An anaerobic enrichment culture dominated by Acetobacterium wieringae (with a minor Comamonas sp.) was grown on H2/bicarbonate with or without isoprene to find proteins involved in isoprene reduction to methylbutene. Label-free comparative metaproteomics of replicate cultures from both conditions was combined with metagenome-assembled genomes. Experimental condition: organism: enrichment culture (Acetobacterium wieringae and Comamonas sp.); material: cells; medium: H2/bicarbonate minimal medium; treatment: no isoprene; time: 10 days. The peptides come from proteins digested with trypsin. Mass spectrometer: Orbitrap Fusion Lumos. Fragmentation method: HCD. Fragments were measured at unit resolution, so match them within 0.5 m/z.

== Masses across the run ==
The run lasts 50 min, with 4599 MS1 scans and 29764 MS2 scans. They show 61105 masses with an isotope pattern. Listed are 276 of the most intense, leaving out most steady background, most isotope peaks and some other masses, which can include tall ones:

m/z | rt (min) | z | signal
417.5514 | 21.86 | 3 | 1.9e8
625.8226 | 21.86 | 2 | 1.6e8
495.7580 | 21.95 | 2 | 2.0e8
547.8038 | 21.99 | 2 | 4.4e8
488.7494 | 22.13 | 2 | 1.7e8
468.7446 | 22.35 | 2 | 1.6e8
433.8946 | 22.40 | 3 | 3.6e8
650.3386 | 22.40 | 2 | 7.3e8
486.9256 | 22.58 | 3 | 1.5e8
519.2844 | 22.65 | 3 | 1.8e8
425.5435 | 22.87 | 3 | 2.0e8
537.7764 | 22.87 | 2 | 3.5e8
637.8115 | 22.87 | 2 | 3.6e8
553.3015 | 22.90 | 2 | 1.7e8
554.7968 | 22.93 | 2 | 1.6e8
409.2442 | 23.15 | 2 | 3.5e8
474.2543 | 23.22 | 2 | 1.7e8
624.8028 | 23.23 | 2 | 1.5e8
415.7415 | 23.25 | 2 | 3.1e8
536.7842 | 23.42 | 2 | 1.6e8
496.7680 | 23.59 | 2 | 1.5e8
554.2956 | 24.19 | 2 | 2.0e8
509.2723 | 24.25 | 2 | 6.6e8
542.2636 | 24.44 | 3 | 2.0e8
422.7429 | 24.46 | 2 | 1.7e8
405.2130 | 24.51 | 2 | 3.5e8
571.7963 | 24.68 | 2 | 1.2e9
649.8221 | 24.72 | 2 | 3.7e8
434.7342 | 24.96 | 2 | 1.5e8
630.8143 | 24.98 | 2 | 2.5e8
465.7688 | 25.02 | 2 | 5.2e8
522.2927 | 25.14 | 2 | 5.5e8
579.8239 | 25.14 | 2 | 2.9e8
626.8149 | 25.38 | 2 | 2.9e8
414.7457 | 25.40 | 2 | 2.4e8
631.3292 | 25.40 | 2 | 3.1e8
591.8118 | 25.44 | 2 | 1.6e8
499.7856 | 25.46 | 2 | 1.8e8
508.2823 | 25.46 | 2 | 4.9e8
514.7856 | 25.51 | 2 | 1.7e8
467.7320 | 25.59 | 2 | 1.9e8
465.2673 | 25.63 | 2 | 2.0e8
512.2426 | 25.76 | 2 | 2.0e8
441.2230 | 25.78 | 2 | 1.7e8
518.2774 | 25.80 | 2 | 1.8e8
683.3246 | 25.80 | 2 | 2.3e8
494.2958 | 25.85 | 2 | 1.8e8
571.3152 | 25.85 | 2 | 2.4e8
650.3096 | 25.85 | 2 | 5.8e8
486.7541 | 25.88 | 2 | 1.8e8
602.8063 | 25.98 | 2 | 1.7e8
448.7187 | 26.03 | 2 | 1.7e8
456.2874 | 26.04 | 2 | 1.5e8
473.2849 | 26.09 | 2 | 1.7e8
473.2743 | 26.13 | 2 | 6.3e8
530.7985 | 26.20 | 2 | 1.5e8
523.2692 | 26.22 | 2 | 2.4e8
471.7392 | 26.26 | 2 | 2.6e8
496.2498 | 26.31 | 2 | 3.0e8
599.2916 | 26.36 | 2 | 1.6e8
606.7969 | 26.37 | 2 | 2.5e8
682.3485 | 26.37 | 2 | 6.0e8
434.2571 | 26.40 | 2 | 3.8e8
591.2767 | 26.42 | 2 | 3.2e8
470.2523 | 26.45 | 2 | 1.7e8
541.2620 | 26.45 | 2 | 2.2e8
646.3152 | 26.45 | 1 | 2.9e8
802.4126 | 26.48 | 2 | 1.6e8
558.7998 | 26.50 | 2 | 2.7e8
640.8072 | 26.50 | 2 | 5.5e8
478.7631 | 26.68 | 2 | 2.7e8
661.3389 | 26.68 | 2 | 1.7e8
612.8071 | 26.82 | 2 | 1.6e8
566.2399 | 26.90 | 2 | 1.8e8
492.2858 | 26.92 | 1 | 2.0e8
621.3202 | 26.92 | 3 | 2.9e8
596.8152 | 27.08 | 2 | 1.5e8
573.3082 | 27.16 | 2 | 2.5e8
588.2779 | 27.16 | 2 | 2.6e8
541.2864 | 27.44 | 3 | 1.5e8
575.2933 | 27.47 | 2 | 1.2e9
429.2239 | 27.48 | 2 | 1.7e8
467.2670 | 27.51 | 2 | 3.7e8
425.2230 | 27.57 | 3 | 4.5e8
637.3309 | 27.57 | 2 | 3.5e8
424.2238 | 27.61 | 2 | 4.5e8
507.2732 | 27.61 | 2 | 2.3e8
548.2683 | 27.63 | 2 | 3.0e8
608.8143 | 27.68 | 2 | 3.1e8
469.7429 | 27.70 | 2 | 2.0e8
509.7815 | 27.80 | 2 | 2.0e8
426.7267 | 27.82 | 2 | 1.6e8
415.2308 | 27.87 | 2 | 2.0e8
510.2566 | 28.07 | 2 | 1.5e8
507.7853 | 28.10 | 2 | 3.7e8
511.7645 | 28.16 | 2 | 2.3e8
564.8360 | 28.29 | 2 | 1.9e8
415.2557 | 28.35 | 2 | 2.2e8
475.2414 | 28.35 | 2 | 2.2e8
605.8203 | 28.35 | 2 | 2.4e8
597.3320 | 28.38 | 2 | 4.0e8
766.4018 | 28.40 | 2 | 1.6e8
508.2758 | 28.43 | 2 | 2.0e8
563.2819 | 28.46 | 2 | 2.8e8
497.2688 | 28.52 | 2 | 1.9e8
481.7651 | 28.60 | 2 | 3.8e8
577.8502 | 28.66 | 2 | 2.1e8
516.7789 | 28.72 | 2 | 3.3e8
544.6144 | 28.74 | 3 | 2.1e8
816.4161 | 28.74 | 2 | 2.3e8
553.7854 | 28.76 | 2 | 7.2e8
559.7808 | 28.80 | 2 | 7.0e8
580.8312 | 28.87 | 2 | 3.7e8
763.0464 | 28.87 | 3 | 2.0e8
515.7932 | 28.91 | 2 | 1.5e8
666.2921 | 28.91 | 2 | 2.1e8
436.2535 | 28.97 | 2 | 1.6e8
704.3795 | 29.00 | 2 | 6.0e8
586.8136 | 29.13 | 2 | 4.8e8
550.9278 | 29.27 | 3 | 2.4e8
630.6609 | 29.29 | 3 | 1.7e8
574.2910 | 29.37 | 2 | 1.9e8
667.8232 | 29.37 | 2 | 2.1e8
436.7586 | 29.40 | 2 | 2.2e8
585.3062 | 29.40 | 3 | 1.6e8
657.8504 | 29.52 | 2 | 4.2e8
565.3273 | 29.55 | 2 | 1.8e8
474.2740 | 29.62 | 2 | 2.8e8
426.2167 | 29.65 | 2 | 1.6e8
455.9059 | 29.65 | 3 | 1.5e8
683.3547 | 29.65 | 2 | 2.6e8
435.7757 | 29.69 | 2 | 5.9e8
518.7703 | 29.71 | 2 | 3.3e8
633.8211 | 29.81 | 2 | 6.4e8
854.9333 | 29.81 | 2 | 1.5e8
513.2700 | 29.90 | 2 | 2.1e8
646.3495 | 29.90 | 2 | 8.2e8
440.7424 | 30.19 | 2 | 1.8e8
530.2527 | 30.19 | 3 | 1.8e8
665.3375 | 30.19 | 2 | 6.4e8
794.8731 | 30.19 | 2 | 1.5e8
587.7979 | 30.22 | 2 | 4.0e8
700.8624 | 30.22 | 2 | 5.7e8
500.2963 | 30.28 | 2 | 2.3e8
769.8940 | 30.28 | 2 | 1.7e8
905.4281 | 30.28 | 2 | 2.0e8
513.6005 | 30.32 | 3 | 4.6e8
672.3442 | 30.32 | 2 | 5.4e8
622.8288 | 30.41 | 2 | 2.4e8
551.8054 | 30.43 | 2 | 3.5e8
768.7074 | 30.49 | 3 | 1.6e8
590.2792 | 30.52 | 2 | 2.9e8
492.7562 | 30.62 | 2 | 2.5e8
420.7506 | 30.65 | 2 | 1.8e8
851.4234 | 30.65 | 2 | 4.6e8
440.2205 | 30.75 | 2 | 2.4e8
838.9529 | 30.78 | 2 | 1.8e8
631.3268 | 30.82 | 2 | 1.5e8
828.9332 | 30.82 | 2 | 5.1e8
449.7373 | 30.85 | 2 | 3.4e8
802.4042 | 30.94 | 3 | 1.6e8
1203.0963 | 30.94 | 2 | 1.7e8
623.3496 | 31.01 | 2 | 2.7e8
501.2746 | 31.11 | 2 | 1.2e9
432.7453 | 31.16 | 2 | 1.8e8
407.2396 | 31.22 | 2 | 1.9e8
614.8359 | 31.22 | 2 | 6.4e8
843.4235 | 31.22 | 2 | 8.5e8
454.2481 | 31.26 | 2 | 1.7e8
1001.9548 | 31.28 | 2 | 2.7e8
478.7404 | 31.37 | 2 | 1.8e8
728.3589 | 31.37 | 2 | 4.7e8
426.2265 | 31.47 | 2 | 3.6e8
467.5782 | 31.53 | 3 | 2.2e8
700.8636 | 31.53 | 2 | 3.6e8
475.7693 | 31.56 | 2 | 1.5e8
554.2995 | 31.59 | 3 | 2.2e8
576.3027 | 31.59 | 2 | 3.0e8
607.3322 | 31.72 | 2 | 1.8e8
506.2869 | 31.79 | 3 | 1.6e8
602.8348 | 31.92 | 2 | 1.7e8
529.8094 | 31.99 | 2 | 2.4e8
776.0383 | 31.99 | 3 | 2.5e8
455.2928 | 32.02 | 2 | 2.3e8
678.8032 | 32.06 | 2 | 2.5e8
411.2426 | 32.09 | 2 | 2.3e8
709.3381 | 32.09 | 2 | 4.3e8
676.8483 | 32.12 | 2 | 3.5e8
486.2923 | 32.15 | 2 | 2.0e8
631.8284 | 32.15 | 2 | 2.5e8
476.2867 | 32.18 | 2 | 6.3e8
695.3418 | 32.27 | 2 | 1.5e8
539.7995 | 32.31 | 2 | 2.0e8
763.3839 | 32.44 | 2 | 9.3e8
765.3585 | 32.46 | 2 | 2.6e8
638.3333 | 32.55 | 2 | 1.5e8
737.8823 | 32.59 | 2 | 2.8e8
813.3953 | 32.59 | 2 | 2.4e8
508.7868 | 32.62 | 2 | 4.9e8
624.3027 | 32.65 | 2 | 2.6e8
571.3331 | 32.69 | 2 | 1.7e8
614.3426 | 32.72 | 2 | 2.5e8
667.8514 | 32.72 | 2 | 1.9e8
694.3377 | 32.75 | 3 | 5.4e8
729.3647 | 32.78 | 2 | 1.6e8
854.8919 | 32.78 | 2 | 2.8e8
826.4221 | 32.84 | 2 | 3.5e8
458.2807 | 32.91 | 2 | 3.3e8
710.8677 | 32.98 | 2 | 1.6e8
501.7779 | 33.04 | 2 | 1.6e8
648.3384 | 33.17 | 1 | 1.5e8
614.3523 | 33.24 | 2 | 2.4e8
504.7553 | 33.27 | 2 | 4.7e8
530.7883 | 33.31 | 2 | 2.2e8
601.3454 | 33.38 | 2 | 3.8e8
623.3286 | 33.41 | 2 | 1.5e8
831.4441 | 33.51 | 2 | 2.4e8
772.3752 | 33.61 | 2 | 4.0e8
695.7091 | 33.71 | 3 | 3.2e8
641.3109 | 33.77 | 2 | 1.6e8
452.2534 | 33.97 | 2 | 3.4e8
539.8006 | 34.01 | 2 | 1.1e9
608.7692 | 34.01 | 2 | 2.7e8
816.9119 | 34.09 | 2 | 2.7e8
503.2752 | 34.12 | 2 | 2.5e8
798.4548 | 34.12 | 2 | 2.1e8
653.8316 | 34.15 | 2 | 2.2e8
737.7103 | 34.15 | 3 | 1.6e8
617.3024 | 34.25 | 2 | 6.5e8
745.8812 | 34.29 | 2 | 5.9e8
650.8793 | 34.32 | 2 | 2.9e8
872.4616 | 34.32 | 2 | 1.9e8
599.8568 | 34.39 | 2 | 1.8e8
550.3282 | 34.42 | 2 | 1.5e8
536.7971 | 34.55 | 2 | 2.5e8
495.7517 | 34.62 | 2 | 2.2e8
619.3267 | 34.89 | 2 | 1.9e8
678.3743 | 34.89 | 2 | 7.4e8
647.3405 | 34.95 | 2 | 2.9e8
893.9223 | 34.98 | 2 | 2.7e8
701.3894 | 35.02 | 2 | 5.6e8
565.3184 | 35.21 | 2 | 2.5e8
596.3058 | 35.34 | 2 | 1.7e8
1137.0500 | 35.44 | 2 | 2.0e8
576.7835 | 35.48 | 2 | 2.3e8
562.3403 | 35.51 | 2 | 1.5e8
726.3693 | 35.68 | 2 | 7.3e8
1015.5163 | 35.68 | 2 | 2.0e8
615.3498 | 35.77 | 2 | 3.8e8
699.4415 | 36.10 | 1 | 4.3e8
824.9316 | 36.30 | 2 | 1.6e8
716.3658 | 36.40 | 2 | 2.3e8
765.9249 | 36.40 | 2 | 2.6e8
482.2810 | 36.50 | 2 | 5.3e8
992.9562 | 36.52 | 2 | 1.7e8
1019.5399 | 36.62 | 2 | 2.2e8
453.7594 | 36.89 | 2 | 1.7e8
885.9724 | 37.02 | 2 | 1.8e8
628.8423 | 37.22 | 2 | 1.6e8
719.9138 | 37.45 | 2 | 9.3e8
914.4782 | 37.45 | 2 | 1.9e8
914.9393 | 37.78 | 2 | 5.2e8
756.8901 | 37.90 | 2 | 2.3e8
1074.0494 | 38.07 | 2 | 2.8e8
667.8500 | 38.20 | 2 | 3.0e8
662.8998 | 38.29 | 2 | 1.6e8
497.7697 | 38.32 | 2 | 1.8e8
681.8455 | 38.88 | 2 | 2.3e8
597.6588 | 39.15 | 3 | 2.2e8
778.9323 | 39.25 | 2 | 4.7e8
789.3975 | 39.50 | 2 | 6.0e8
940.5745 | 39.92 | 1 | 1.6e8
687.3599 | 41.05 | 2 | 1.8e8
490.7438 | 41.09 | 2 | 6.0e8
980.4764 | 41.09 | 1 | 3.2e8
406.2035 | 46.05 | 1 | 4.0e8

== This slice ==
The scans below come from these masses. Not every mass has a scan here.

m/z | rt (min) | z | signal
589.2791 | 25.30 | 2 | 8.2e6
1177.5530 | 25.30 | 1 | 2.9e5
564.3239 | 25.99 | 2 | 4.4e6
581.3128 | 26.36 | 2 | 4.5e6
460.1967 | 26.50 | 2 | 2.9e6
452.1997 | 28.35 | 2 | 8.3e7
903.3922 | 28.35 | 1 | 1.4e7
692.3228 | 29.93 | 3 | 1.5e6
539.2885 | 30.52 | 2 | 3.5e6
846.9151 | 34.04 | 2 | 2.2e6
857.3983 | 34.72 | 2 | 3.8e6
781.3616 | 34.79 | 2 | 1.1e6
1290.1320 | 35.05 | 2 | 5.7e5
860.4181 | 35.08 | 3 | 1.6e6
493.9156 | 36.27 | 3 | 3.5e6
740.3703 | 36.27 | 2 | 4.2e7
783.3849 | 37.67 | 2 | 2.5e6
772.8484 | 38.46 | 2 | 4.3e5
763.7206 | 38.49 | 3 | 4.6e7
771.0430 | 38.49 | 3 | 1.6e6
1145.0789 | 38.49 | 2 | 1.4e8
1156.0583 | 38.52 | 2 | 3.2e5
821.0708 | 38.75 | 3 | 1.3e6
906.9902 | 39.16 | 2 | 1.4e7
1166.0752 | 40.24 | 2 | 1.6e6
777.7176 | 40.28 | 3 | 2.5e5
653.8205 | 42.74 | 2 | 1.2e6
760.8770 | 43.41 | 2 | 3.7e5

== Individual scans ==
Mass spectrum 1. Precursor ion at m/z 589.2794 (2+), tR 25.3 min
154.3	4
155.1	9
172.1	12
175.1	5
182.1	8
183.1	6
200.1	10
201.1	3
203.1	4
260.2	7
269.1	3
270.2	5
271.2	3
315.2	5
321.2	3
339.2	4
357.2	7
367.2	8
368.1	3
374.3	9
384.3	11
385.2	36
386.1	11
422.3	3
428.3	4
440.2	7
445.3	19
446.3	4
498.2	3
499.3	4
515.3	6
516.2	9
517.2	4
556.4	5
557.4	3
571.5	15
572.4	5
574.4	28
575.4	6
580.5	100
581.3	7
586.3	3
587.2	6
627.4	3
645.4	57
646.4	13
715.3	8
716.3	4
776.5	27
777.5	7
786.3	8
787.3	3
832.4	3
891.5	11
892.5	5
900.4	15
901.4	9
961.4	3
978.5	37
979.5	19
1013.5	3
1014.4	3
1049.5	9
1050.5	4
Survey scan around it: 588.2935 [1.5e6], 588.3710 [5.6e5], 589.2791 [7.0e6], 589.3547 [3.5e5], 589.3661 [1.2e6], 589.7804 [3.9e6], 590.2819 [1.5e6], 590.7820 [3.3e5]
Likeliest peptide: QASDMAEANIK (0.99)
Peaks accounted for: 580.5 precursor-H2O++, 645.4 y(6), 978.5 y(9), 385.2 b(4)-NH3, 574.4 y(5), 776.5 y(7), 979.5 y(9) iso1, 445.3 y(4), 900.4 b(9)-H2O, 646.4 y(6) iso1, 172.1 a(2), 891.5 y(8), 384.3 b(4)-H2O, 386.1 b(4)-NH3 iso1, 200.1 b(2), 374.3 y(3), 1049.5 y(10), 516.2 b(5)-NH3, 715.3 b(7)-H2O, 182.1 b(2)-H2O, 786.3 b(8)-H2O, 260.2 y(2), 777.5 y(7) iso1, 357.2 y(3)-NH3, 575.4 y(5) iso1, 515.3 b(5)-H2O, 587.2 b(6)-NH3, 556.4 y(5)-H2O, 892.5 y(8) iso1, 270.2 b(3)-NH3, 1050.5 y(10) iso1, 428.3 y(4)-NH3, 517.2 b(5)-NH3 iso1, 586.3 b(6)-H2O, 269.1 b(3)-H2O, 627.4 y(6)-H2O, 1014.4 b(10)-NH3, 1013.5 b(10)-H2O, 961.4 y(9)-NH3

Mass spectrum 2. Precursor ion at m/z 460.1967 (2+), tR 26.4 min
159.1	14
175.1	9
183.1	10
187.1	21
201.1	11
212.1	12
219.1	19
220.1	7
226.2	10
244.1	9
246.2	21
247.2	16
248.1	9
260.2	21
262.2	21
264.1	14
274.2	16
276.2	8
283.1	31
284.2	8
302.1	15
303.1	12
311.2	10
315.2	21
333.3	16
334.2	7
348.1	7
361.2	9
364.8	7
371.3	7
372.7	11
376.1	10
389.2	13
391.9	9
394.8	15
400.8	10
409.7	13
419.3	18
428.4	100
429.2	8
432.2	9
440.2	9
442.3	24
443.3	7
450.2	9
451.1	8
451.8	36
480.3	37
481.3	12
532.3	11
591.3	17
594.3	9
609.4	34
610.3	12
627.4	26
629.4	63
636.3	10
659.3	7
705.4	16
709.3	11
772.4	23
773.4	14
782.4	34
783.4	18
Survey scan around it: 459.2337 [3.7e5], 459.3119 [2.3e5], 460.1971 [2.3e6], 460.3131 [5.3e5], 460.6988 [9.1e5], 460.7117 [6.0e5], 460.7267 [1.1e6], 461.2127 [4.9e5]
Likeliest peptide: M[Oxidation]YEFADK (0.99)
Peaks accounted for: 480.3 y(4), 609.4 y(5), 283.1 a(2), 772.4 y(6), 262.2 y(2), 315.2 y(3)-H2O, 591.3 y(5)-H2O, 333.3 y(3), 610.3 y(5) iso1, 481.3 y(4) iso1, 311.2 b(2), 440.2 b(3), 244.1 y(2)-H2O

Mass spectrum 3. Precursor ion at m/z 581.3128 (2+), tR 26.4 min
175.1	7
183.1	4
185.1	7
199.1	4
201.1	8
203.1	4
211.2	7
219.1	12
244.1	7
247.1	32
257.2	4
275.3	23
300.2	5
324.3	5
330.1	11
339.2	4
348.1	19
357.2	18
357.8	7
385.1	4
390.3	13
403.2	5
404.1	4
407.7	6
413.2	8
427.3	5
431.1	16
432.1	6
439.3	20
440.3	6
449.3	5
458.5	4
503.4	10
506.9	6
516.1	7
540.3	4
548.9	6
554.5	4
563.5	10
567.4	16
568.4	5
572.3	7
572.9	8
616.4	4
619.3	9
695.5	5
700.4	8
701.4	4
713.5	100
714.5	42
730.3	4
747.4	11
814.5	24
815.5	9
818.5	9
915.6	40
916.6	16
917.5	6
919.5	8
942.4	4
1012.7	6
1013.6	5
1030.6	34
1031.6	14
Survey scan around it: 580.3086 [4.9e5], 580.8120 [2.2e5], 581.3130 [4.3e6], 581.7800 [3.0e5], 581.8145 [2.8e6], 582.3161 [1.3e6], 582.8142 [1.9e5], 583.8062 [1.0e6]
Likeliest peptide: MDTTPIIDKK (0.99)
Peaks accounted for: 713.5 y(6), 714.5 y(6) iso1, 915.6 y(8), 1030.6 y(9), 247.1 b(2), 814.5 y(7), 275.3 y(2), 348.1 b(3), 357.2 y(6)++, 431.1 b(4)-H2O, 916.6 y(8) iso1, 1031.6 y(9) iso1, 390.3 y(3), 219.1 a(2), 330.1 b(3)-H2O, 503.4 y(4), 815.5 y(7) iso1, 1012.7 y(9)-H2O, 695.5 y(6)-H2O, 458.5 y(8)++, 616.4 y(5), 257.2 y(2)-H2O

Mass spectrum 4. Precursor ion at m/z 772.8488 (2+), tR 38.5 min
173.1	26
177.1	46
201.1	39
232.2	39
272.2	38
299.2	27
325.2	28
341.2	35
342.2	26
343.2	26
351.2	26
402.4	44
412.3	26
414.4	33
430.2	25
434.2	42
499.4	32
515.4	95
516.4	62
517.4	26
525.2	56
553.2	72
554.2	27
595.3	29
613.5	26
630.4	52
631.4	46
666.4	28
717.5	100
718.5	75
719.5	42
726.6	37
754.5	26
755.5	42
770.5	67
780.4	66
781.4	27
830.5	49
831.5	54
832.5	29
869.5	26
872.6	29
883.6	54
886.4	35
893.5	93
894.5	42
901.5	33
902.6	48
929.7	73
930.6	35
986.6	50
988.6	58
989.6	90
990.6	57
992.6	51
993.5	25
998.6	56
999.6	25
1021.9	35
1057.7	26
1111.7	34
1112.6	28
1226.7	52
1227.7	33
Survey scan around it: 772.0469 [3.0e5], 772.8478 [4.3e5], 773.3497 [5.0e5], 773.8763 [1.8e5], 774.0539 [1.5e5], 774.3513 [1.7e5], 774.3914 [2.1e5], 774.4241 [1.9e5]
Likeliest peptide: [Gln->pyro-Glu]-QDYYVINAEDFGK (0.90)
Peaks accounted for: 717.5 y(12)++, 893.5 y(8), 553.2 b(4), 780.4 y(7), 992.6 y(9), 894.5 y(8) iso1, 595.3 y(5), 666.4 y(6), 781.4 y(7) iso1, 554.2 b(4) iso1, 351.2 y(3), 993.5 y(9) iso1

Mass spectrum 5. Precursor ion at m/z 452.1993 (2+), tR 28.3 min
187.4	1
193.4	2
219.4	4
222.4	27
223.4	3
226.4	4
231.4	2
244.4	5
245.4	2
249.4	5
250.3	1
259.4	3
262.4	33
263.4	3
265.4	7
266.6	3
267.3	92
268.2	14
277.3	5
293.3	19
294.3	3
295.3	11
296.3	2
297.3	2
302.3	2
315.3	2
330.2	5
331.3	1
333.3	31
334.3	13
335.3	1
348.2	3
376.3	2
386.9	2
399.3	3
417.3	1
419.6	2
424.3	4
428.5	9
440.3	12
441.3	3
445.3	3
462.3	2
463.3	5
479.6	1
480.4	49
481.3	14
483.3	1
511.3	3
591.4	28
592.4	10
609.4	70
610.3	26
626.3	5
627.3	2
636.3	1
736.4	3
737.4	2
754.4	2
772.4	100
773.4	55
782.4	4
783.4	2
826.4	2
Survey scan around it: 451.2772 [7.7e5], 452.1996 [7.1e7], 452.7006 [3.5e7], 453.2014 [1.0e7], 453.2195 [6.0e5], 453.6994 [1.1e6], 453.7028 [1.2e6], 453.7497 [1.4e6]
Against scan 2, this peptide measures about 15.99 Da lighter. Recurring here: that scan's y(2), y(3), y(4), y(5) and y(6). Shifted by that mass: scan 2's b(2) to 295.3, b(3) to 424.3.
Likeliest peptide: MYEFADK (0.98)
Peaks accounted for: 772.4 y(6), 267.3 a(2), 609.4 y(5), 773.4 y(6) iso1, 480.4 y(4), 262.4 y(2), 333.3 y(3), 591.4 y(5)-H2O, 610.3 y(5) iso1, 481.3 y(4) iso1, 295.3 b(2), 277.3 b(2)-H2O, 463.3 y(4)-NH3, 424.3 b(3), 315.3 y(3)-H2O

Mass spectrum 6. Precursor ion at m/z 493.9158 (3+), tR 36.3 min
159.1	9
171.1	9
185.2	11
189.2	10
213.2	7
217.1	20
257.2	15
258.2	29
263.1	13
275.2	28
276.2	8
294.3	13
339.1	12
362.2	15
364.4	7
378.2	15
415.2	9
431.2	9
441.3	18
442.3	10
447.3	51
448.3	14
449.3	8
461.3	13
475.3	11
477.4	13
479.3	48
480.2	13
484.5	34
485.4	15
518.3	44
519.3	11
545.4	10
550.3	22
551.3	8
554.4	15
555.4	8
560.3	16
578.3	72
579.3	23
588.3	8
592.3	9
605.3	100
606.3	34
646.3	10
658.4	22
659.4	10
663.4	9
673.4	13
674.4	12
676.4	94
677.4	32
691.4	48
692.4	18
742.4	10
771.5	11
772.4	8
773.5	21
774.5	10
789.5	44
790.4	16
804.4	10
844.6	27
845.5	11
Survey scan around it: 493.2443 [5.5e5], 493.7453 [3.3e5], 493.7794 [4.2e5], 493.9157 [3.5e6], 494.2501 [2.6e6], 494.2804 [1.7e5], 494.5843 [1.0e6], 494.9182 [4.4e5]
Likeliest peptide: TDFDVILASAGDQK (0.99)
Peaks accounted for: 605.3 y(6), 676.4 y(7), 578.3 b(5), 447.3 y(4), 691.4 b(6), 479.3 b(4), 789.5 y(8), 518.3 y(5), 606.3 y(6) iso1, 677.4 y(7) iso1, 258.2 y(2)-NH3, 275.2 y(2), 579.3 b(5) iso1, 658.4 b(13)-H2O++ or y(7)-H2O, 217.1 b(2), 692.4 b(6) iso1, 790.4 y(8) iso1, 560.3 b(5)-H2O, 257.2 y(2)-H2O, 448.3 y(4) iso1, 673.4 b(6)-H2O, 461.3 b(4)-H2O, 480.2 b(4) iso1, 519.3 y(5) iso1, 189.2 a(2), 804.4 b(7), 663.4 a(6), 588.3 y(6)-NH3, 364.4 b(3)

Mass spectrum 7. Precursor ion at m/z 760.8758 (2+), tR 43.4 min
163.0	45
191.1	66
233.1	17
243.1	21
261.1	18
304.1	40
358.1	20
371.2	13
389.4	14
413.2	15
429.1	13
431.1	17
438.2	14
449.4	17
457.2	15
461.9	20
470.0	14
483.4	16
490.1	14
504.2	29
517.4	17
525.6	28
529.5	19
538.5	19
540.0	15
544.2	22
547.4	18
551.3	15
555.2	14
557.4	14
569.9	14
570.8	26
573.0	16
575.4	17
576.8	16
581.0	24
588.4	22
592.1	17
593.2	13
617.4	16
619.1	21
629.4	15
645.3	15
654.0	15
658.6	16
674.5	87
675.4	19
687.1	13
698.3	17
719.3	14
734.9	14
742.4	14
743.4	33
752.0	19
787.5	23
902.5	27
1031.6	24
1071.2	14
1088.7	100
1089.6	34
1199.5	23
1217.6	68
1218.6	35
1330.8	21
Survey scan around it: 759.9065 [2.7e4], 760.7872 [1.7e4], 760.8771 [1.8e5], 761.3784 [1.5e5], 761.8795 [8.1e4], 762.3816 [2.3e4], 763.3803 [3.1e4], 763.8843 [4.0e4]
Likeliest peptide: [Carbamyl]-FLEGEDIGIDELK (0.90)
Peaks accounted for: 1088.7 y(10), 674.5 y(6), 1217.6 y(11), 191.1 b(1), 163.0 a(1), 304.1 b(2), 1218.6 y(11) iso1, 1089.6 y(10) iso1, 504.2 y(4), 902.5 y(8), 1031.6 y(9), 787.5 y(7), 619.1 b(5), 1330.8 y(12), 752.0 precursor-H2O++, 675.4 y(6) iso1, 617.4 y(5), 389.4 y(3), 490.1 b(4), 371.2 y(3)-H2O

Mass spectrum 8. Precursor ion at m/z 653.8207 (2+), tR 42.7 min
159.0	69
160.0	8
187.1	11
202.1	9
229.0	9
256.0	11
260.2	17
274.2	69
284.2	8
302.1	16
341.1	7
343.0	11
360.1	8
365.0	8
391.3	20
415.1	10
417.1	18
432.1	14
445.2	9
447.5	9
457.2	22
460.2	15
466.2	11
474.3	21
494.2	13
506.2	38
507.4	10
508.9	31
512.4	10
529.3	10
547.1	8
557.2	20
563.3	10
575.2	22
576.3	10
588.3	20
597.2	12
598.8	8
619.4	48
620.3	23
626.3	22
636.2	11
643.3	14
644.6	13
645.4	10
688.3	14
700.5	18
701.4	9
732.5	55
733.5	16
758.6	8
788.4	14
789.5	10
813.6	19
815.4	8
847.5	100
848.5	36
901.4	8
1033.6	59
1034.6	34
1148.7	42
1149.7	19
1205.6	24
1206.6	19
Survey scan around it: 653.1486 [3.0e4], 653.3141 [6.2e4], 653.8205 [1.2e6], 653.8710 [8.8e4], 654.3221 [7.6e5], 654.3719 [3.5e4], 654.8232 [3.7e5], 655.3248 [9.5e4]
Likeliest peptide: TGDWDLLDMIK (0.99)
Peaks accounted for: 847.5 y(7), 274.2 b(3), 1033.6 y(8), 732.5 y(6), 619.4 y(5), 1148.7 y(9), 506.2 y(4), 848.5 y(7) iso1, 1034.6 y(8) iso1, 1205.6 y(10), 620.3 y(5) iso1, 575.2 b(5), 557.2 b(5)-H2O, 391.3 y(3), 1149.7 y(9) iso1, 1206.6 y(10) iso1, 260.2 y(2), 733.5 y(6) iso1, 460.2 b(4), 688.3 b(6), 576.3 b(5) iso1, 507.4 y(4) iso1, 547.1 a(5)

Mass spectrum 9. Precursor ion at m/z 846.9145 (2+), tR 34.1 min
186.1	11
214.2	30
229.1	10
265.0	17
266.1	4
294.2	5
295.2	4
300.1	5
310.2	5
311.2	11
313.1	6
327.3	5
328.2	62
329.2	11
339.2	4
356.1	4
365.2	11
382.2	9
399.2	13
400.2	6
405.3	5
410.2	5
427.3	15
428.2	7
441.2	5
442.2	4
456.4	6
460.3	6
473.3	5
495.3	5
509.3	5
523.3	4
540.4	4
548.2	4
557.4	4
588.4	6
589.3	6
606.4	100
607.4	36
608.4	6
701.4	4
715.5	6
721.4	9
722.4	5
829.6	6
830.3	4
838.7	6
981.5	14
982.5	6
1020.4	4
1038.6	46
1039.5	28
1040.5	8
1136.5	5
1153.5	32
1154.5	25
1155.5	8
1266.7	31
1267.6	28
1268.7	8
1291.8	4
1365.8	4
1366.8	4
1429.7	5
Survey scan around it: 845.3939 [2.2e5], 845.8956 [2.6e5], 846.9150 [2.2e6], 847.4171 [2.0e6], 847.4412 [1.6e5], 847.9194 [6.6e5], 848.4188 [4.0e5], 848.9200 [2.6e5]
Likeliest peptide: VNNVLDGPYDPSQFK (0.99)
Peaks accounted for: 606.4 y(5), 328.2 b(3), 1038.6 y(9), 607.4 y(5) iso1, 1153.5 y(10), 1266.7 y(11), 214.2 b(2), 1039.5 y(9) iso1, 1267.6 y(11) iso1, 1154.5 y(10) iso1, 427.3 b(4), 981.5 y(8), 399.2 a(4), 311.2 b(3)-NH3, 186.1 a(2), 721.4 y(6), 589.3 y(5)-NH3, 982.5 y(8) iso1, 588.4 y(5)-H2O, 310.2 b(3)-H2O, 722.4 y(6) iso1, 1136.5 y(10)-NH3, 405.3 y(3)-NH3, 509.3 y(4), 294.2 y(2), 300.1 a(3), 410.2 b(4)-NH3, 1365.8 y(12), 523.3 b(5)-NH3, 1366.8 y(12) iso1, 1020.4 y(9)-H2O, 540.4 b(5)

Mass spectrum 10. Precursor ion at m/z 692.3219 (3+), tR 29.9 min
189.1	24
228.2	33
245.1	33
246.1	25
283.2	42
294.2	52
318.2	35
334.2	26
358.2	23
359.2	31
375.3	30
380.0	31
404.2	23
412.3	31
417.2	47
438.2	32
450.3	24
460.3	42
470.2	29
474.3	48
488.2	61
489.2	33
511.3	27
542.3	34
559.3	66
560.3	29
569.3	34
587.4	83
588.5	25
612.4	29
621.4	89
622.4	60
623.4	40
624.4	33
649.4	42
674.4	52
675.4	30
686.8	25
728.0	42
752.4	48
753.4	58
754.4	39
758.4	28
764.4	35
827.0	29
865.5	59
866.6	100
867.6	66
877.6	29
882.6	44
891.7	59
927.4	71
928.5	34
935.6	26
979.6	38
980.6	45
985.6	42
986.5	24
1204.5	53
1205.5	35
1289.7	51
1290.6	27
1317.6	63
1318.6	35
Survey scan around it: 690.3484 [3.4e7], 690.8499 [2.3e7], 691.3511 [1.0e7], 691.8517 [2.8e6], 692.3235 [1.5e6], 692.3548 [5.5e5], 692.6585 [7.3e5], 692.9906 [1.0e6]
Likeliest peptide: EERYEGYYGGIHPTEFK (0.99)
Peaks accounted for: 621.4 y(5), 927.4 b(7), 1317.6 b(11), 891.7 b(15)++, 1204.5 b(10), 294.2 y(2), 728.0 b(12)++, 985.6 y(9), 649.4 y(16)+++, 764.4 b(6), 1318.6 b(11) iso1, 1205.5 b(10) iso1, 438.2 y(11)+++, 827.0 b(14)++, 758.4 y(6), 986.5 y(9) iso1

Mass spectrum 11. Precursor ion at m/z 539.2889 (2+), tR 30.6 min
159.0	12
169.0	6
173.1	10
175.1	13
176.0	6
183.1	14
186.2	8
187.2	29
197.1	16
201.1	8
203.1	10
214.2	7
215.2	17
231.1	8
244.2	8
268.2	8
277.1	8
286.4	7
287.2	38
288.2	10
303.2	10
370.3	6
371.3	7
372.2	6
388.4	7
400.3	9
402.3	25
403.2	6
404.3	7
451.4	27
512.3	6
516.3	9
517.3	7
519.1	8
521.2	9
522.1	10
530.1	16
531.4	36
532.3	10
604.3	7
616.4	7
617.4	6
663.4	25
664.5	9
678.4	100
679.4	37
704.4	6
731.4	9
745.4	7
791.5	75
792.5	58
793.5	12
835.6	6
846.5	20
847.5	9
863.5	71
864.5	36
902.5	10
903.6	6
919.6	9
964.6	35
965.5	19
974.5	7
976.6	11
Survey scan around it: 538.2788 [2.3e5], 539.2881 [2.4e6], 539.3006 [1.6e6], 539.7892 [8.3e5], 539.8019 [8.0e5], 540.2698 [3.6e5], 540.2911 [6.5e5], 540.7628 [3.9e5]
Likeliest peptide: TGQLFEVQR (0.99)
Peaks accounted for: 678.4 y(5), 791.5 y(6), 287.2 b(3), 679.4 y(5) iso1, 531.4 y(4), 451.4 y(7)-H2O++, 402.3 y(3), 175.1 y(1), 159.0 b(2), 976.6 y(8), 532.3 y(4) iso1, 902.5 y(7)-NH3, 303.2 y(2), 919.6 y(7), 400.3 b(4), 403.2 y(3) iso1

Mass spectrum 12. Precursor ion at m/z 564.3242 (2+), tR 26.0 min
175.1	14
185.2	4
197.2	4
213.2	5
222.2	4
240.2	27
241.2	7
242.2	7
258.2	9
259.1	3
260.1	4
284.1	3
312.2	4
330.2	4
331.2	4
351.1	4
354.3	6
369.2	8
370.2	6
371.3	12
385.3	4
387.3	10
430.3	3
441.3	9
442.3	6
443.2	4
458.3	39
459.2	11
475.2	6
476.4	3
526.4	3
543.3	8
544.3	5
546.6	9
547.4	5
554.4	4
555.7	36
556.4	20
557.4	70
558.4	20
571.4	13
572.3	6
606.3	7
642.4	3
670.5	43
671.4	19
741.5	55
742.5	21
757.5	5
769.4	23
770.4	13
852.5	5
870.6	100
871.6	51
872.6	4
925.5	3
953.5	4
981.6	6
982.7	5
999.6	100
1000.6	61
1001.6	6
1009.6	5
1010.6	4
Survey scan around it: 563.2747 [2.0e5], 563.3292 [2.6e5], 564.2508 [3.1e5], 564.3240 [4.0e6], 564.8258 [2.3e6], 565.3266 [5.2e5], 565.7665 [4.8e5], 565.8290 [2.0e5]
Likeliest peptide: KEEAIVSPVR (0.99)
Peaks accounted for: 999.6 y(9), 870.6 y(8), 557.4 y(5), 1000.6 y(9) iso1, 741.5 y(7), 871.6 y(8) iso1, 670.5 y(6), 458.3 y(4) or b(4), 555.7 precursor-H2O++, 240.2 b(2)-H2O, 742.5 y(7) iso1, 558.4 y(5) iso1, 671.4 y(6) iso1, 175.1 y(1), 571.4 b(5), 371.3 y(3), 387.3 b(3), 441.3 b(4)-NH3 or y(4)-NH3, 258.2 b(2), 369.2 b(3)-H2O, 543.3 a(5), 354.3 y(3)-NH3, 572.3 b(5) iso1, 981.6 y(9)-H2O, 852.5 y(8)-H2O, 757.5 b(7), 982.7 y(9)-H2O iso1, 953.5 b(9), 554.4 b(5)-NH3, 430.3 a(4)

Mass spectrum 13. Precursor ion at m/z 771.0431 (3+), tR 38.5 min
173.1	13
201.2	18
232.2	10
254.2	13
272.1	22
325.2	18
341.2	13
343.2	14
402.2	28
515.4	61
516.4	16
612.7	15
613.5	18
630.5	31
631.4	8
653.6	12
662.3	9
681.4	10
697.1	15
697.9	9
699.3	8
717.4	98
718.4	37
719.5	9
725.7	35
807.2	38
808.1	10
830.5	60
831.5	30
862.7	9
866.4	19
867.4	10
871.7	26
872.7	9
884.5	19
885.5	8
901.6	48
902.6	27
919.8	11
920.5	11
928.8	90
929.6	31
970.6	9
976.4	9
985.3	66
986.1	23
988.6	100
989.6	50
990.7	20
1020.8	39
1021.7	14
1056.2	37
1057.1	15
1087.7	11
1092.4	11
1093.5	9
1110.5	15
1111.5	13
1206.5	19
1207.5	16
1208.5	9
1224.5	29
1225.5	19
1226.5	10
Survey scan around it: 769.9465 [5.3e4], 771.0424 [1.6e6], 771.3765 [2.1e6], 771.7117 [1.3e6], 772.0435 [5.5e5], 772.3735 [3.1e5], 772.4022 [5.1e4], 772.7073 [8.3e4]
Likeliest peptide: EAAALNEYPENVSALSDLGIGR plus a sodium ion in place of a proton (+21.982 Da), site not determined (0.90)
Peaks accounted for: 988.6 y(10), 717.4 y(7), 928.8 y(17)++, 985.3 y(18)++, 515.4 y(5), 830.5 y(8), 989.6 y(10) iso1, 901.6 y(9), 1020.8 y(19)++, 807.2 y(15)++, 718.4 y(7) iso1, 1056.2 y(20)++, 725.7 y(14)++, 630.5 y(6), 831.5 y(8) iso1, 1224.5 b(11), 402.2 y(4), 902.6 y(9) iso1, 871.7 y(16)++, 272.1 b(3), 884.5 y(9)-NH3, 1225.5 b(11) iso1, 325.2 b(4)-H2O, 201.2 b(2), 516.4 y(5) iso1, 1110.5 b(10), 697.1 b(13)-H2O++, 343.2 b(4), 254.2 b(3)-H2O, 1111.5 b(10) iso1, 173.1 a(2) or y(3)++, 653.6 b(12)-H2O++, 1092.4 b(10)-H2O, 1087.7 y(11), 232.2 y(2), 681.4 b(7)-H2O, 662.3 b(12)++, 970.6 y(10)-H2O, 631.4 y(6) iso1, 885.5 y(9)-NH3 iso1, 699.3 b(7)

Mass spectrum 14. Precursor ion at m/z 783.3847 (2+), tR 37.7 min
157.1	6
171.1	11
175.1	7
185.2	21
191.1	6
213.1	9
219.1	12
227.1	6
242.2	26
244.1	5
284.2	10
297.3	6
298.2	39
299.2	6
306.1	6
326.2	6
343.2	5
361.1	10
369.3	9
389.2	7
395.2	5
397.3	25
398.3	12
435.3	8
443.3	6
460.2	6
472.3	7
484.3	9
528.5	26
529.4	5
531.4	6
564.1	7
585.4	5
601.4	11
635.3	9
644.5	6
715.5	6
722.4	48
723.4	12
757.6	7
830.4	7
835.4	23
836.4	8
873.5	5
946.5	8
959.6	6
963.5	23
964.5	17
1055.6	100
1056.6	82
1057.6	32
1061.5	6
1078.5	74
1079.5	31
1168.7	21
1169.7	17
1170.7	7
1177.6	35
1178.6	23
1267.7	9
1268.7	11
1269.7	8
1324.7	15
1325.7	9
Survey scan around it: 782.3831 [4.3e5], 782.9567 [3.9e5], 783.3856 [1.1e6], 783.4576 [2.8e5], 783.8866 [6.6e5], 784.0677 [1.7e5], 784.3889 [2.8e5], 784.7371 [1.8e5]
Likeliest peptide: GLAFVDQLSAEEMR (0.99)
Peaks accounted for: 1078.5 y(9), 722.4 y(6), 1177.6 y(10), 1079.5 y(9) iso1, 242.2 b(3), 1178.6 y(10) iso1, 963.5 y(8), 835.4 y(7), 964.5 y(8) iso1, 1324.7 y(11), 723.4 y(6) iso1, 171.1 b(2), 635.3 y(5), 1325.7 y(11) iso1, 435.3 y(3), 946.5 y(8)-NH3, 836.4 y(7) iso1, 175.1 y(1), 389.2 b(4), 306.1 y(2), 1061.5 y(9)-NH3, 157.1 y(1)-H2O, 585.4 b(6)-H2O

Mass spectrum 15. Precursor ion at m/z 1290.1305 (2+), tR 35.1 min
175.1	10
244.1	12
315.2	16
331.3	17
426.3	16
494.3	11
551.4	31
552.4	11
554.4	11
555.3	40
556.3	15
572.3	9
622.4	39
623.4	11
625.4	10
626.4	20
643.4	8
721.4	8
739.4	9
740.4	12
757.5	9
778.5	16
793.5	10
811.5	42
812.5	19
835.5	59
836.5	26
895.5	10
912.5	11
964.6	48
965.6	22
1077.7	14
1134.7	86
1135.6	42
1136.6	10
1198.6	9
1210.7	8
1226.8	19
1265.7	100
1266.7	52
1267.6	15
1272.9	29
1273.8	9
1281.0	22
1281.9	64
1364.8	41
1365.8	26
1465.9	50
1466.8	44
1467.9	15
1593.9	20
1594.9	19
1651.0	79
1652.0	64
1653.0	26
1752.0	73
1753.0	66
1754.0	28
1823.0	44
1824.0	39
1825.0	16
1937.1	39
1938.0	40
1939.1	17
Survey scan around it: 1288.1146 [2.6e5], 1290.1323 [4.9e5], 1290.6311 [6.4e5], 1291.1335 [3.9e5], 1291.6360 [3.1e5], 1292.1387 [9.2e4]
Likeliest peptide: QTVNEANATGQTVMGLEGGVAGYGVR (0.99)
Peaks accounted for: 1265.7 y(13), 1134.7 y(12), 1651.0 y(17), 1752.0 y(18), 1753.0 y(18) iso1, 1652.0 y(17) iso1, 835.5 y(9), 1266.7 y(13) iso1, 1465.9 y(15), 964.6 y(10), 1823.0 y(19), 1466.8 y(15) iso1, 1135.6 y(12) iso1, 811.5 b(8)-NH3, 1364.8 y(14), 1938.0 y(20) iso1, 555.3 b(5)-NH3, 622.4 y(6), 1937.1 y(20), 1824.0 y(19) iso1, 551.4 y(5), 1365.8 y(14) iso1, 836.5 y(9) iso1, 965.6 y(10) iso1, 626.4 b(6)-NH3, 1593.9 y(16), 812.5 b(8)-NH3 iso1, 1594.9 y(16) iso1, 331.3 y(3), 778.5 y(8), 426.3 b(4)-NH3, 556.3 b(5)-NH3 iso1, 1077.7 y(11), 740.4 b(7)-NH3, 623.4 y(6) iso1, 554.4 b(5)-H2O, 494.3 y(4), 552.4 y(5) iso1, 912.5 b(9)-NH3, 625.4 b(6)-H2O, 175.1 y(1), 739.4 b(7)-H2O, 1198.6 b(12)-NH3, 572.3 b(5), 757.5 b(7), 721.4 y(7), 643.4 b(6)

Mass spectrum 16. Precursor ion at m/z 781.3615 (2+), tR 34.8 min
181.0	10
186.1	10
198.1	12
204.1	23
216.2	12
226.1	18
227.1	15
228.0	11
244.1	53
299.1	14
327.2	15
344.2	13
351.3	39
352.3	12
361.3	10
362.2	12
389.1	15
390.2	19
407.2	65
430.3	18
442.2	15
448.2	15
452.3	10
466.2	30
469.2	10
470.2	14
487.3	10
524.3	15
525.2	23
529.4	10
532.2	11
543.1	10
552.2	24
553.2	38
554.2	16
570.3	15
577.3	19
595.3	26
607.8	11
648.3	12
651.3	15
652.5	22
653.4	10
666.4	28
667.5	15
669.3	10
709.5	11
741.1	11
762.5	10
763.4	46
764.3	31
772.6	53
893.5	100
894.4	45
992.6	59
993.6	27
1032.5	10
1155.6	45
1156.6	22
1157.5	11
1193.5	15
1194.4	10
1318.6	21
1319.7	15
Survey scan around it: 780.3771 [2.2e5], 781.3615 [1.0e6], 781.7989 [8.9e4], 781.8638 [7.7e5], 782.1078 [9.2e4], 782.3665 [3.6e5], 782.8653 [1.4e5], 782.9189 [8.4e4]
Against scan 4, this peptide measures about 17.03 Da heavier. The peaks in common include that scan's y(3), y(5), y(6), y(8) and y(9). Moved by the same mass: that scan's b(4) to 570.3.
Likeliest peptide: QDYYVINAEDFGK (0.99)
Peaks accounted for: 893.5 y(8), 407.2 b(3), 992.6 y(9), 772.6 precursor-H2O++, 244.1 b(2), 763.4 y(7)-NH3, 894.4 y(8) iso1, 1155.6 y(10), 351.3 y(3), 553.2 b(4)-NH3, 466.2 y(4), 666.4 y(6), 993.6 y(9) iso1, 595.3 y(5), 552.2 b(4)-H2O, 204.1 y(2), 1156.6 y(10) iso1, 1318.6 y(11), 390.2 b(3)-NH3, 226.1 b(2)-H2O, 554.2 b(4)-NH3 iso1, 667.5 y(6) iso1, 651.3 b(5)-H2O, 389.1 b(3)-H2O, 570.3 b(4), 1319.7 y(11) iso1, 1193.5 b(10)-H2O, 648.3 y(6)-H2O, 352.3 y(3) iso1, 216.2 a(2), 1194.4 b(10)-H2O iso1, 669.3 b(5), 186.1 y(2)-H2O

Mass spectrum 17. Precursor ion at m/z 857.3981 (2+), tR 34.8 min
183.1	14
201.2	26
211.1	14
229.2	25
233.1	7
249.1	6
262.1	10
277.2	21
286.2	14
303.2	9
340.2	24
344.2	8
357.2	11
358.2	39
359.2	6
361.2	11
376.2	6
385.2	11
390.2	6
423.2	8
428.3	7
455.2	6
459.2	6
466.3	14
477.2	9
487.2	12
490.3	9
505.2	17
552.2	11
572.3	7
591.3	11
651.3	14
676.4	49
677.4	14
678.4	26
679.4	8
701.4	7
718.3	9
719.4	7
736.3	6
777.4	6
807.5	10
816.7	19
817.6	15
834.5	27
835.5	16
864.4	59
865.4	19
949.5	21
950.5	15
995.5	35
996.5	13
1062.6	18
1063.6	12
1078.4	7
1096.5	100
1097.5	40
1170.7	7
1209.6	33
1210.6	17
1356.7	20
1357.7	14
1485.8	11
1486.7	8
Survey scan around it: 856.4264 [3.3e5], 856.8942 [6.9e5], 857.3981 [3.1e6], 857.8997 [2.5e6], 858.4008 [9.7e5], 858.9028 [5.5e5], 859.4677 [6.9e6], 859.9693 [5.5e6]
Likeliest peptide: EVEFITMGESTEVDK (0.99)
Peaks accounted for: 1096.5 y(10), 864.4 y(8), 1097.5 y(10) iso1, 358.2 b(3), 995.5 y(9), 1209.6 y(11), 201.2 a(2), 678.4 y(6), 229.2 b(2), 340.2 b(3)-H2O, 1356.7 y(12), 865.4 y(8) iso1, 505.2 b(4), 1210.6 y(11) iso1, 211.1 b(2)-H2O, 1357.7 y(12) iso1, 996.5 y(9) iso1, 487.2 b(4)-H2O, 361.2 y(3), 1485.8 y(13), 591.3 y(5), 807.5 y(7), 262.1 y(2), 490.3 y(4), 477.2 a(4), 1486.7 y(13) iso1, 679.4 y(6) iso1, 344.2 y(3)-NH3, 701.4 b(6)-H2O, 1078.4 y(10)-H2O, 719.4 b(6), 359.2 b(3) iso1

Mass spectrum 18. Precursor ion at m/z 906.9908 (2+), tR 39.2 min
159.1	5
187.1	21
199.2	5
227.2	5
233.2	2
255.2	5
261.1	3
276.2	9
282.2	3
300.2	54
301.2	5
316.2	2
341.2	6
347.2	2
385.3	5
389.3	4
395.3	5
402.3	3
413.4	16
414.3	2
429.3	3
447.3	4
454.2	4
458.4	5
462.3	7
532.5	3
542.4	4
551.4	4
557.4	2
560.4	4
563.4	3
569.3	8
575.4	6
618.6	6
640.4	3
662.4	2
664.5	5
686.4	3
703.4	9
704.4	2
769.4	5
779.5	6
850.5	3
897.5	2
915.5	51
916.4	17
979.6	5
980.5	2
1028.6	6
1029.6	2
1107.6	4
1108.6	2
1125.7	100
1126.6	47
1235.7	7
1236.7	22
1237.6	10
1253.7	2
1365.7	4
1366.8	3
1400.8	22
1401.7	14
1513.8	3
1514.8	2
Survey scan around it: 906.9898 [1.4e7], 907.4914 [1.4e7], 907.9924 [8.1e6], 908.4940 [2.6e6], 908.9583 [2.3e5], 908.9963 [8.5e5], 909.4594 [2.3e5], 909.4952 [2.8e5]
Likeliest peptide: SVLIFQPLPDQIDAEK (0.99)
Peaks accounted for: 1125.7 y(10), 300.2 b(3), 915.5 y(8), 1126.6 y(10) iso1, 1400.8 y(12), 1236.7 y(11)-NH3, 187.1 b(2), 916.4 y(8) iso1, 413.4 b(4), 1401.7 y(12) iso1, 1237.6 y(11)-NH3 iso1, 703.4 y(6), 276.2 y(2), 1235.7 y(11)-H2O, 462.3 y(4), 575.4 y(5), 1028.6 y(9), 385.3 a(4), 458.4 y(8)++, 159.1 a(2), 395.3 b(4)-H2O, 560.4 b(5), 1107.6 y(10)-H2O, 542.4 b(5)-H2O, 1513.8 y(13), 282.2 b(3)-H2O, 686.4 y(6)-NH3, 563.4 y(10)++, 532.5 a(5), 347.2 y(3), 1514.8 y(13) iso1, 897.5 y(8)-H2O, 1253.7 y(11), 557.4 y(5)-H2O, 704.4 y(6) iso1, 1029.6 y(9) iso1, 414.3 b(4) iso1

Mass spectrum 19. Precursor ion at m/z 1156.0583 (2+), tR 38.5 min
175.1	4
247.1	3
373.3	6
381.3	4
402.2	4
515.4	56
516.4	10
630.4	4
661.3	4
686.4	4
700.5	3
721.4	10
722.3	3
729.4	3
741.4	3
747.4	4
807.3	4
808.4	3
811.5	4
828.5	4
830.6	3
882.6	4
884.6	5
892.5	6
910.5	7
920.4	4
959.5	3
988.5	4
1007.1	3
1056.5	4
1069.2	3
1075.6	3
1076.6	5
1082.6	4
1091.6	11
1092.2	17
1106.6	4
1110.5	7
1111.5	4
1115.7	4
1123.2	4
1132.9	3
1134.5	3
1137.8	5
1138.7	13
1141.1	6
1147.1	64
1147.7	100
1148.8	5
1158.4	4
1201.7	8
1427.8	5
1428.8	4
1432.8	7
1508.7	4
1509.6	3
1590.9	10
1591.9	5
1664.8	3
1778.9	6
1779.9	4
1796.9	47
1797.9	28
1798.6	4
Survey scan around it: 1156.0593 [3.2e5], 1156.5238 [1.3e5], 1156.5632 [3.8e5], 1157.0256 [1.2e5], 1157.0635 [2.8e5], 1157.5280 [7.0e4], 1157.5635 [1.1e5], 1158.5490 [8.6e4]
Likeliest peptide: VFM[Oxidation]AEQLGQAPMGGAQRGQYR (0.45) or EAAALNEYPENVSALSDLGIGR and a sodium ion in place of a proton (+21.982 Da), position not fixed by the fragments (0.10)
Peaks accounted for, assuming the first: 1147.1 precursor-H2O++, 1091.6 b(10), 892.5 b(8), 661.3 y(5)-H2O, 175.1 y(1), 959.5 y(18)++, 247.1 b(2)

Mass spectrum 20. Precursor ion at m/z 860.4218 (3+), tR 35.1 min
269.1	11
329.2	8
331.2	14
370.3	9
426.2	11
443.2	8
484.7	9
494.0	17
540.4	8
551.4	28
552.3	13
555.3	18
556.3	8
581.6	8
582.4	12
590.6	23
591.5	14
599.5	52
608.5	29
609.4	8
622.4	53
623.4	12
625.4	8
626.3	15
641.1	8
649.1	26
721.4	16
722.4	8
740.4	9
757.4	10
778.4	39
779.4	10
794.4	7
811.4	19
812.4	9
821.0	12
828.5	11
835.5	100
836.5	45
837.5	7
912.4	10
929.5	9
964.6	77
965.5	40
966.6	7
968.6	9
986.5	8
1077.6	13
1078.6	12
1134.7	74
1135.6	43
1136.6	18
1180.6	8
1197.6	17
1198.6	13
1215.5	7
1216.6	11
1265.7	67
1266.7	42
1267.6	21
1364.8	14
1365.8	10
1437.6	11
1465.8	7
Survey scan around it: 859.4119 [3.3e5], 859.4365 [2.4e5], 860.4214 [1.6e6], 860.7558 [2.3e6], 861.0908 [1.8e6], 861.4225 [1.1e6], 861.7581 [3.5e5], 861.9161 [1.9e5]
The same neutral mass as scan 15, at another charge and at about the same time. Shared peaks include scan 15's y(8), y(9), y(10), y(11), y(12), y(13), y(14) and y(15).
Likeliest peptide: QTVNEANATGQTVMGLEGGVAGYGVR (0.99)
Peaks accounted for: 835.5 y(9), 964.6 y(10), 1134.7 y(12), 1265.7 y(13), 622.4 y(6), 836.5 y(9) iso1, 1135.6 y(12) iso1, 1266.7 y(13) iso1, 965.5 y(10) iso1, 778.4 y(8), 608.5 b(12)++, 551.4 y(5), 649.1 b(13)-H2O++, 811.4 b(8)-NH3, 555.3 b(5)-NH3, 494.0 b(10)++, 1197.6 b(12)-H2O, 721.4 y(7), 626.3 b(6)-NH3, 331.2 y(3), 1364.8 y(14), 1077.6 y(11), 552.3 y(5) iso1, 623.4 y(6) iso1, 828.5 b(8), 426.2 b(4)-NH3, 779.4 y(8) iso1, 912.4 b(9)-NH3 or y(19)++, 1365.8 y(14) iso1, 757.4 b(7), 812.4 b(8)-NH3 iso1, 929.5 b(9), 968.6 b(10)-H2O, 740.4 b(7)-NH3, 625.4 b(6)-H2O, 722.4 y(7) iso1, 443.2 b(4), 986.5 b(10), 556.3 b(5)-NH3 iso1, 329.2 b(3), 1465.8 y(15), 1215.5 b(12)

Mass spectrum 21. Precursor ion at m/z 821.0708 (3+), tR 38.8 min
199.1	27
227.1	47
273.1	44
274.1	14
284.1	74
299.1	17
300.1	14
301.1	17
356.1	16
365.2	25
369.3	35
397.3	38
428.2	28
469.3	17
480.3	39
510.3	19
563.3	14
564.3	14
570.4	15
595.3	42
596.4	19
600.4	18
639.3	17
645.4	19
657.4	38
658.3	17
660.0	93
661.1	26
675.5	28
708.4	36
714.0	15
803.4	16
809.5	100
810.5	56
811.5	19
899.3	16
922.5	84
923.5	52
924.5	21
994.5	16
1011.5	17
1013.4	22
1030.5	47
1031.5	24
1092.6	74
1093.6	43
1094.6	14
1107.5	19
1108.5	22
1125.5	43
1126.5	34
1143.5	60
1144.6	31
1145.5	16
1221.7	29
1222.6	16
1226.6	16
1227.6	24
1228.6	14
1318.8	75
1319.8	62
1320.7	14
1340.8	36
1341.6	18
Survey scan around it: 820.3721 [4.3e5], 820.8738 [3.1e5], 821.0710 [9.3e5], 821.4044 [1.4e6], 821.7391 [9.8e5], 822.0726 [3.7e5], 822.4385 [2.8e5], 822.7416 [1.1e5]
Likeliest peptide: ENDSKTPEELPEGLITIDDFAK (0.99)
Peaks accounted for: 809.5 y(7), 660.0 y(12)++, 922.5 y(8), 1318.8 y(12), 1092.6 y(10), 1319.8 y(12) iso1, 1143.5 b(10), 810.5 y(7) iso1, 923.5 y(8) iso1, 227.1 b(2)-NH3, 1030.5 b(9), 1093.6 y(10) iso1, 1125.5 b(10)-H2O, 595.3 y(5), 480.3 y(4), 708.4 y(6), 1126.5 b(10)-H2O iso1, 1144.6 b(10) iso1, 1221.7 y(11), 428.2 b(4)-H2O, 675.5 b(6), 365.2 y(3), 1031.5 b(9) iso1, 1013.4 b(9)-NH3, 596.4 y(5) iso1, 714.0 b(13)++

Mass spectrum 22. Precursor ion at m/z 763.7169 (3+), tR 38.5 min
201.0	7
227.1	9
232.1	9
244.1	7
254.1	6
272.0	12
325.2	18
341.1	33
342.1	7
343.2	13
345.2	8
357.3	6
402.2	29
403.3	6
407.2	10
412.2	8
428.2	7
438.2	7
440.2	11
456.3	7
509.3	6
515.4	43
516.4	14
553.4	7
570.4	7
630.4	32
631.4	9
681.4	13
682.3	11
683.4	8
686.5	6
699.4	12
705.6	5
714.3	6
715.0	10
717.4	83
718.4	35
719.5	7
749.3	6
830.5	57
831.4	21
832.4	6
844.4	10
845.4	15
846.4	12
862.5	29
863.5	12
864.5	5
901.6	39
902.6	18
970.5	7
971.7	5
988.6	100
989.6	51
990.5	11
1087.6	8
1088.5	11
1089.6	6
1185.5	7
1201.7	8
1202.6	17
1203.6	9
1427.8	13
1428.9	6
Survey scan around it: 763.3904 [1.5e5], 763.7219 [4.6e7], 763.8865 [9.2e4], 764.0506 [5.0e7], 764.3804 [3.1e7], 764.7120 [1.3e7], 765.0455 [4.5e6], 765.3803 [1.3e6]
Compared with scan 13, this peptide measures about 21.98 Da lighter. Recurring here: scan 13's y(4), y(5), y(6), y(7), y(8), y(9), y(10) and y(11). Shifted by that mass, divided by the ion's charge: that scan's b(10) to 1088.5, b(11) to 1202.6, y(14)++ to 714.3.
Likeliest peptide: EAAALNEYPENVSALSDLGIGR (0.99)
Peaks accounted for: 988.6 y(10), 717.4 y(7), 830.5 y(8), 989.6 y(10) iso1, 515.4 y(5), 901.6 y(9), 718.4 y(7) iso1, 630.4 y(6), 862.5 b(8), 402.2 y(4), 831.4 y(8) iso1, 902.6 y(9) iso1, 325.2 b(4)-H2O, 1202.6 b(11), 845.4 b(8)-NH3, 516.4 y(5) iso1, 681.4 b(7)-H2O, 343.2 b(4), 1427.8 y(14), 699.4 b(7), 272.0 b(3), 863.5 b(8) iso1, 1088.5 b(10), 844.4 b(8)-H2O, 232.1 y(2), 1203.6 b(11) iso1, 631.4 y(6) iso1, 345.2 y(3), 1201.7 y(12), 1087.6 y(11), 428.2 a(5), 553.4 b(6)-NH3, 201.0 b(2), 244.1 a(3), 1185.5 b(11)-NH3, 970.5 y(10)-H2O, 570.4 b(6), 438.2 b(5)-H2O, 456.3 b(5), 714.3 y(14)++, 1089.6 b(10) iso1, 254.1 b(3)-H2O, 1428.9 y(14) iso1, 403.3 y(4) iso1

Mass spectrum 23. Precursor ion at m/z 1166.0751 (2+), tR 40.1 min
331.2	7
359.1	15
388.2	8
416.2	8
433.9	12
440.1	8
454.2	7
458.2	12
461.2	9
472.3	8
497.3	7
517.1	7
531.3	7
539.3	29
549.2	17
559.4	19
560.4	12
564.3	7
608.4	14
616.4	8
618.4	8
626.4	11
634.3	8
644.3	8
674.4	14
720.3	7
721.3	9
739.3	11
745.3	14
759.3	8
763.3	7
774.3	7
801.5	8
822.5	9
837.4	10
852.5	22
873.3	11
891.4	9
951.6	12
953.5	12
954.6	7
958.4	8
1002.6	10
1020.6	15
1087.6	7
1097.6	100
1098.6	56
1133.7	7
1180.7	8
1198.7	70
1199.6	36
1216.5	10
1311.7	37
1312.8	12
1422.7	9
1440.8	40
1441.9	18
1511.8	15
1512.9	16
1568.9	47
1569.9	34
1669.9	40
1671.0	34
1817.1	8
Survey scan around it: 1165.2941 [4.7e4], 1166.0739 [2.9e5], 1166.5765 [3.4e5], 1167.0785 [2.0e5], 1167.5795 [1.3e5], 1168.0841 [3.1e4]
Likeliest peptide: LDGGN[Deamidated]GFTGAEITPYYDSLLVK (0.95)
Peaks accounted for: 1097.6 y(9), 1198.7 y(10), 1098.6 y(9) iso1, 1568.9 y(14), 1669.9 y(15), 1440.8 y(12), 1311.7 y(11), 1199.6 y(10) iso1, 1569.9 y(14) iso1, 1671.0 y(15) iso1, 559.4 y(5), 1441.9 y(12) iso1, 1512.9 y(13) iso1, 1020.6 b(11), 1511.8 y(13), 674.4 y(6), 745.3 b(8)-H2O, 458.2 b(5), 1312.8 y(11) iso1, 873.3 b(10)-H2O, 837.4 y(7), 1216.5 b(13)-H2O, 891.4 b(10), 1422.7 y(12)-H2O, 472.3 y(4), 634.3 a(7), 644.3 b(7)-H2O, 1180.7 y(10)-H2O, 440.1 b(5)-H2O, 1817.1 y(16), 497.3 b(6)-H2O, 1133.7 b(12), 763.3 b(8)

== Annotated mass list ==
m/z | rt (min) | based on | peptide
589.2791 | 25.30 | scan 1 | QASDMAEANIK
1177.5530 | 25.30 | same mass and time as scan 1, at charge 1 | QASDMAEANIK
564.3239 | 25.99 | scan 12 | KEEAIVSPVR
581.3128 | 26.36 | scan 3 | MDTTPIIDKK
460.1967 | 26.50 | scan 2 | M[Oxidation]YEFADK
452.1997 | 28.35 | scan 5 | MYEFADK
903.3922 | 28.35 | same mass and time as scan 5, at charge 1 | MYEFADK
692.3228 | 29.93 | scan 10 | EERYEGYYGGIHPTEFK
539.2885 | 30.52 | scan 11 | TGQLFEVQR
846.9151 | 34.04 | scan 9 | VNNVLDGPYDPSQFK
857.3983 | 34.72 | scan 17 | EVEFITMGESTEVDK
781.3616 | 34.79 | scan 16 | QDYYVINAEDFGK
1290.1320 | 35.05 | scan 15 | QTVNEANATGQTVMGLEGGVAGYGVR
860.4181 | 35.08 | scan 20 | QTVNEANATGQTVMGLEGGVAGYGVR
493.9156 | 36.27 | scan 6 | TDFDVILASAGDQK
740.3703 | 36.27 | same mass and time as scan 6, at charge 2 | TDFDVILASAGDQK
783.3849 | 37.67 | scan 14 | GLAFVDQLSAEEMR
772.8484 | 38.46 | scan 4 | [Gln->pyro-Glu]-QDYYVINAEDFGK
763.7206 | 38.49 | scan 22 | EAAALNEYPENVSALSDLGIGR
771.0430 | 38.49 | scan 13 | EAAALNEYPENVSALSDLGIGR + a sodium ion in place of a proton (+21.982 Da) (site open)
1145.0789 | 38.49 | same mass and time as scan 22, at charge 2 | EAAALNEYPENVSALSDLGIGR
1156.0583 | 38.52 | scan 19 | VFM[Oxidation]AEQLGQAPMGGAQRGQYR (only a guess)
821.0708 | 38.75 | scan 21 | ENDSKTPEELPEGLITIDDFAK
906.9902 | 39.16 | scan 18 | SVLIFQPLPDQIDAEK
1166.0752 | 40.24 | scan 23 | LDGGN[Deamidated]GFTGAEITPYYDSLLVK
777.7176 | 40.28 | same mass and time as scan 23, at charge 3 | LDGGN[Deamidated]GFTGAEITPYYDSLLVK
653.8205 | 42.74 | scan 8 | TGDWDLLDMIK
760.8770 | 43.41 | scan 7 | [Carbamyl]-FLEGEDIGIDELK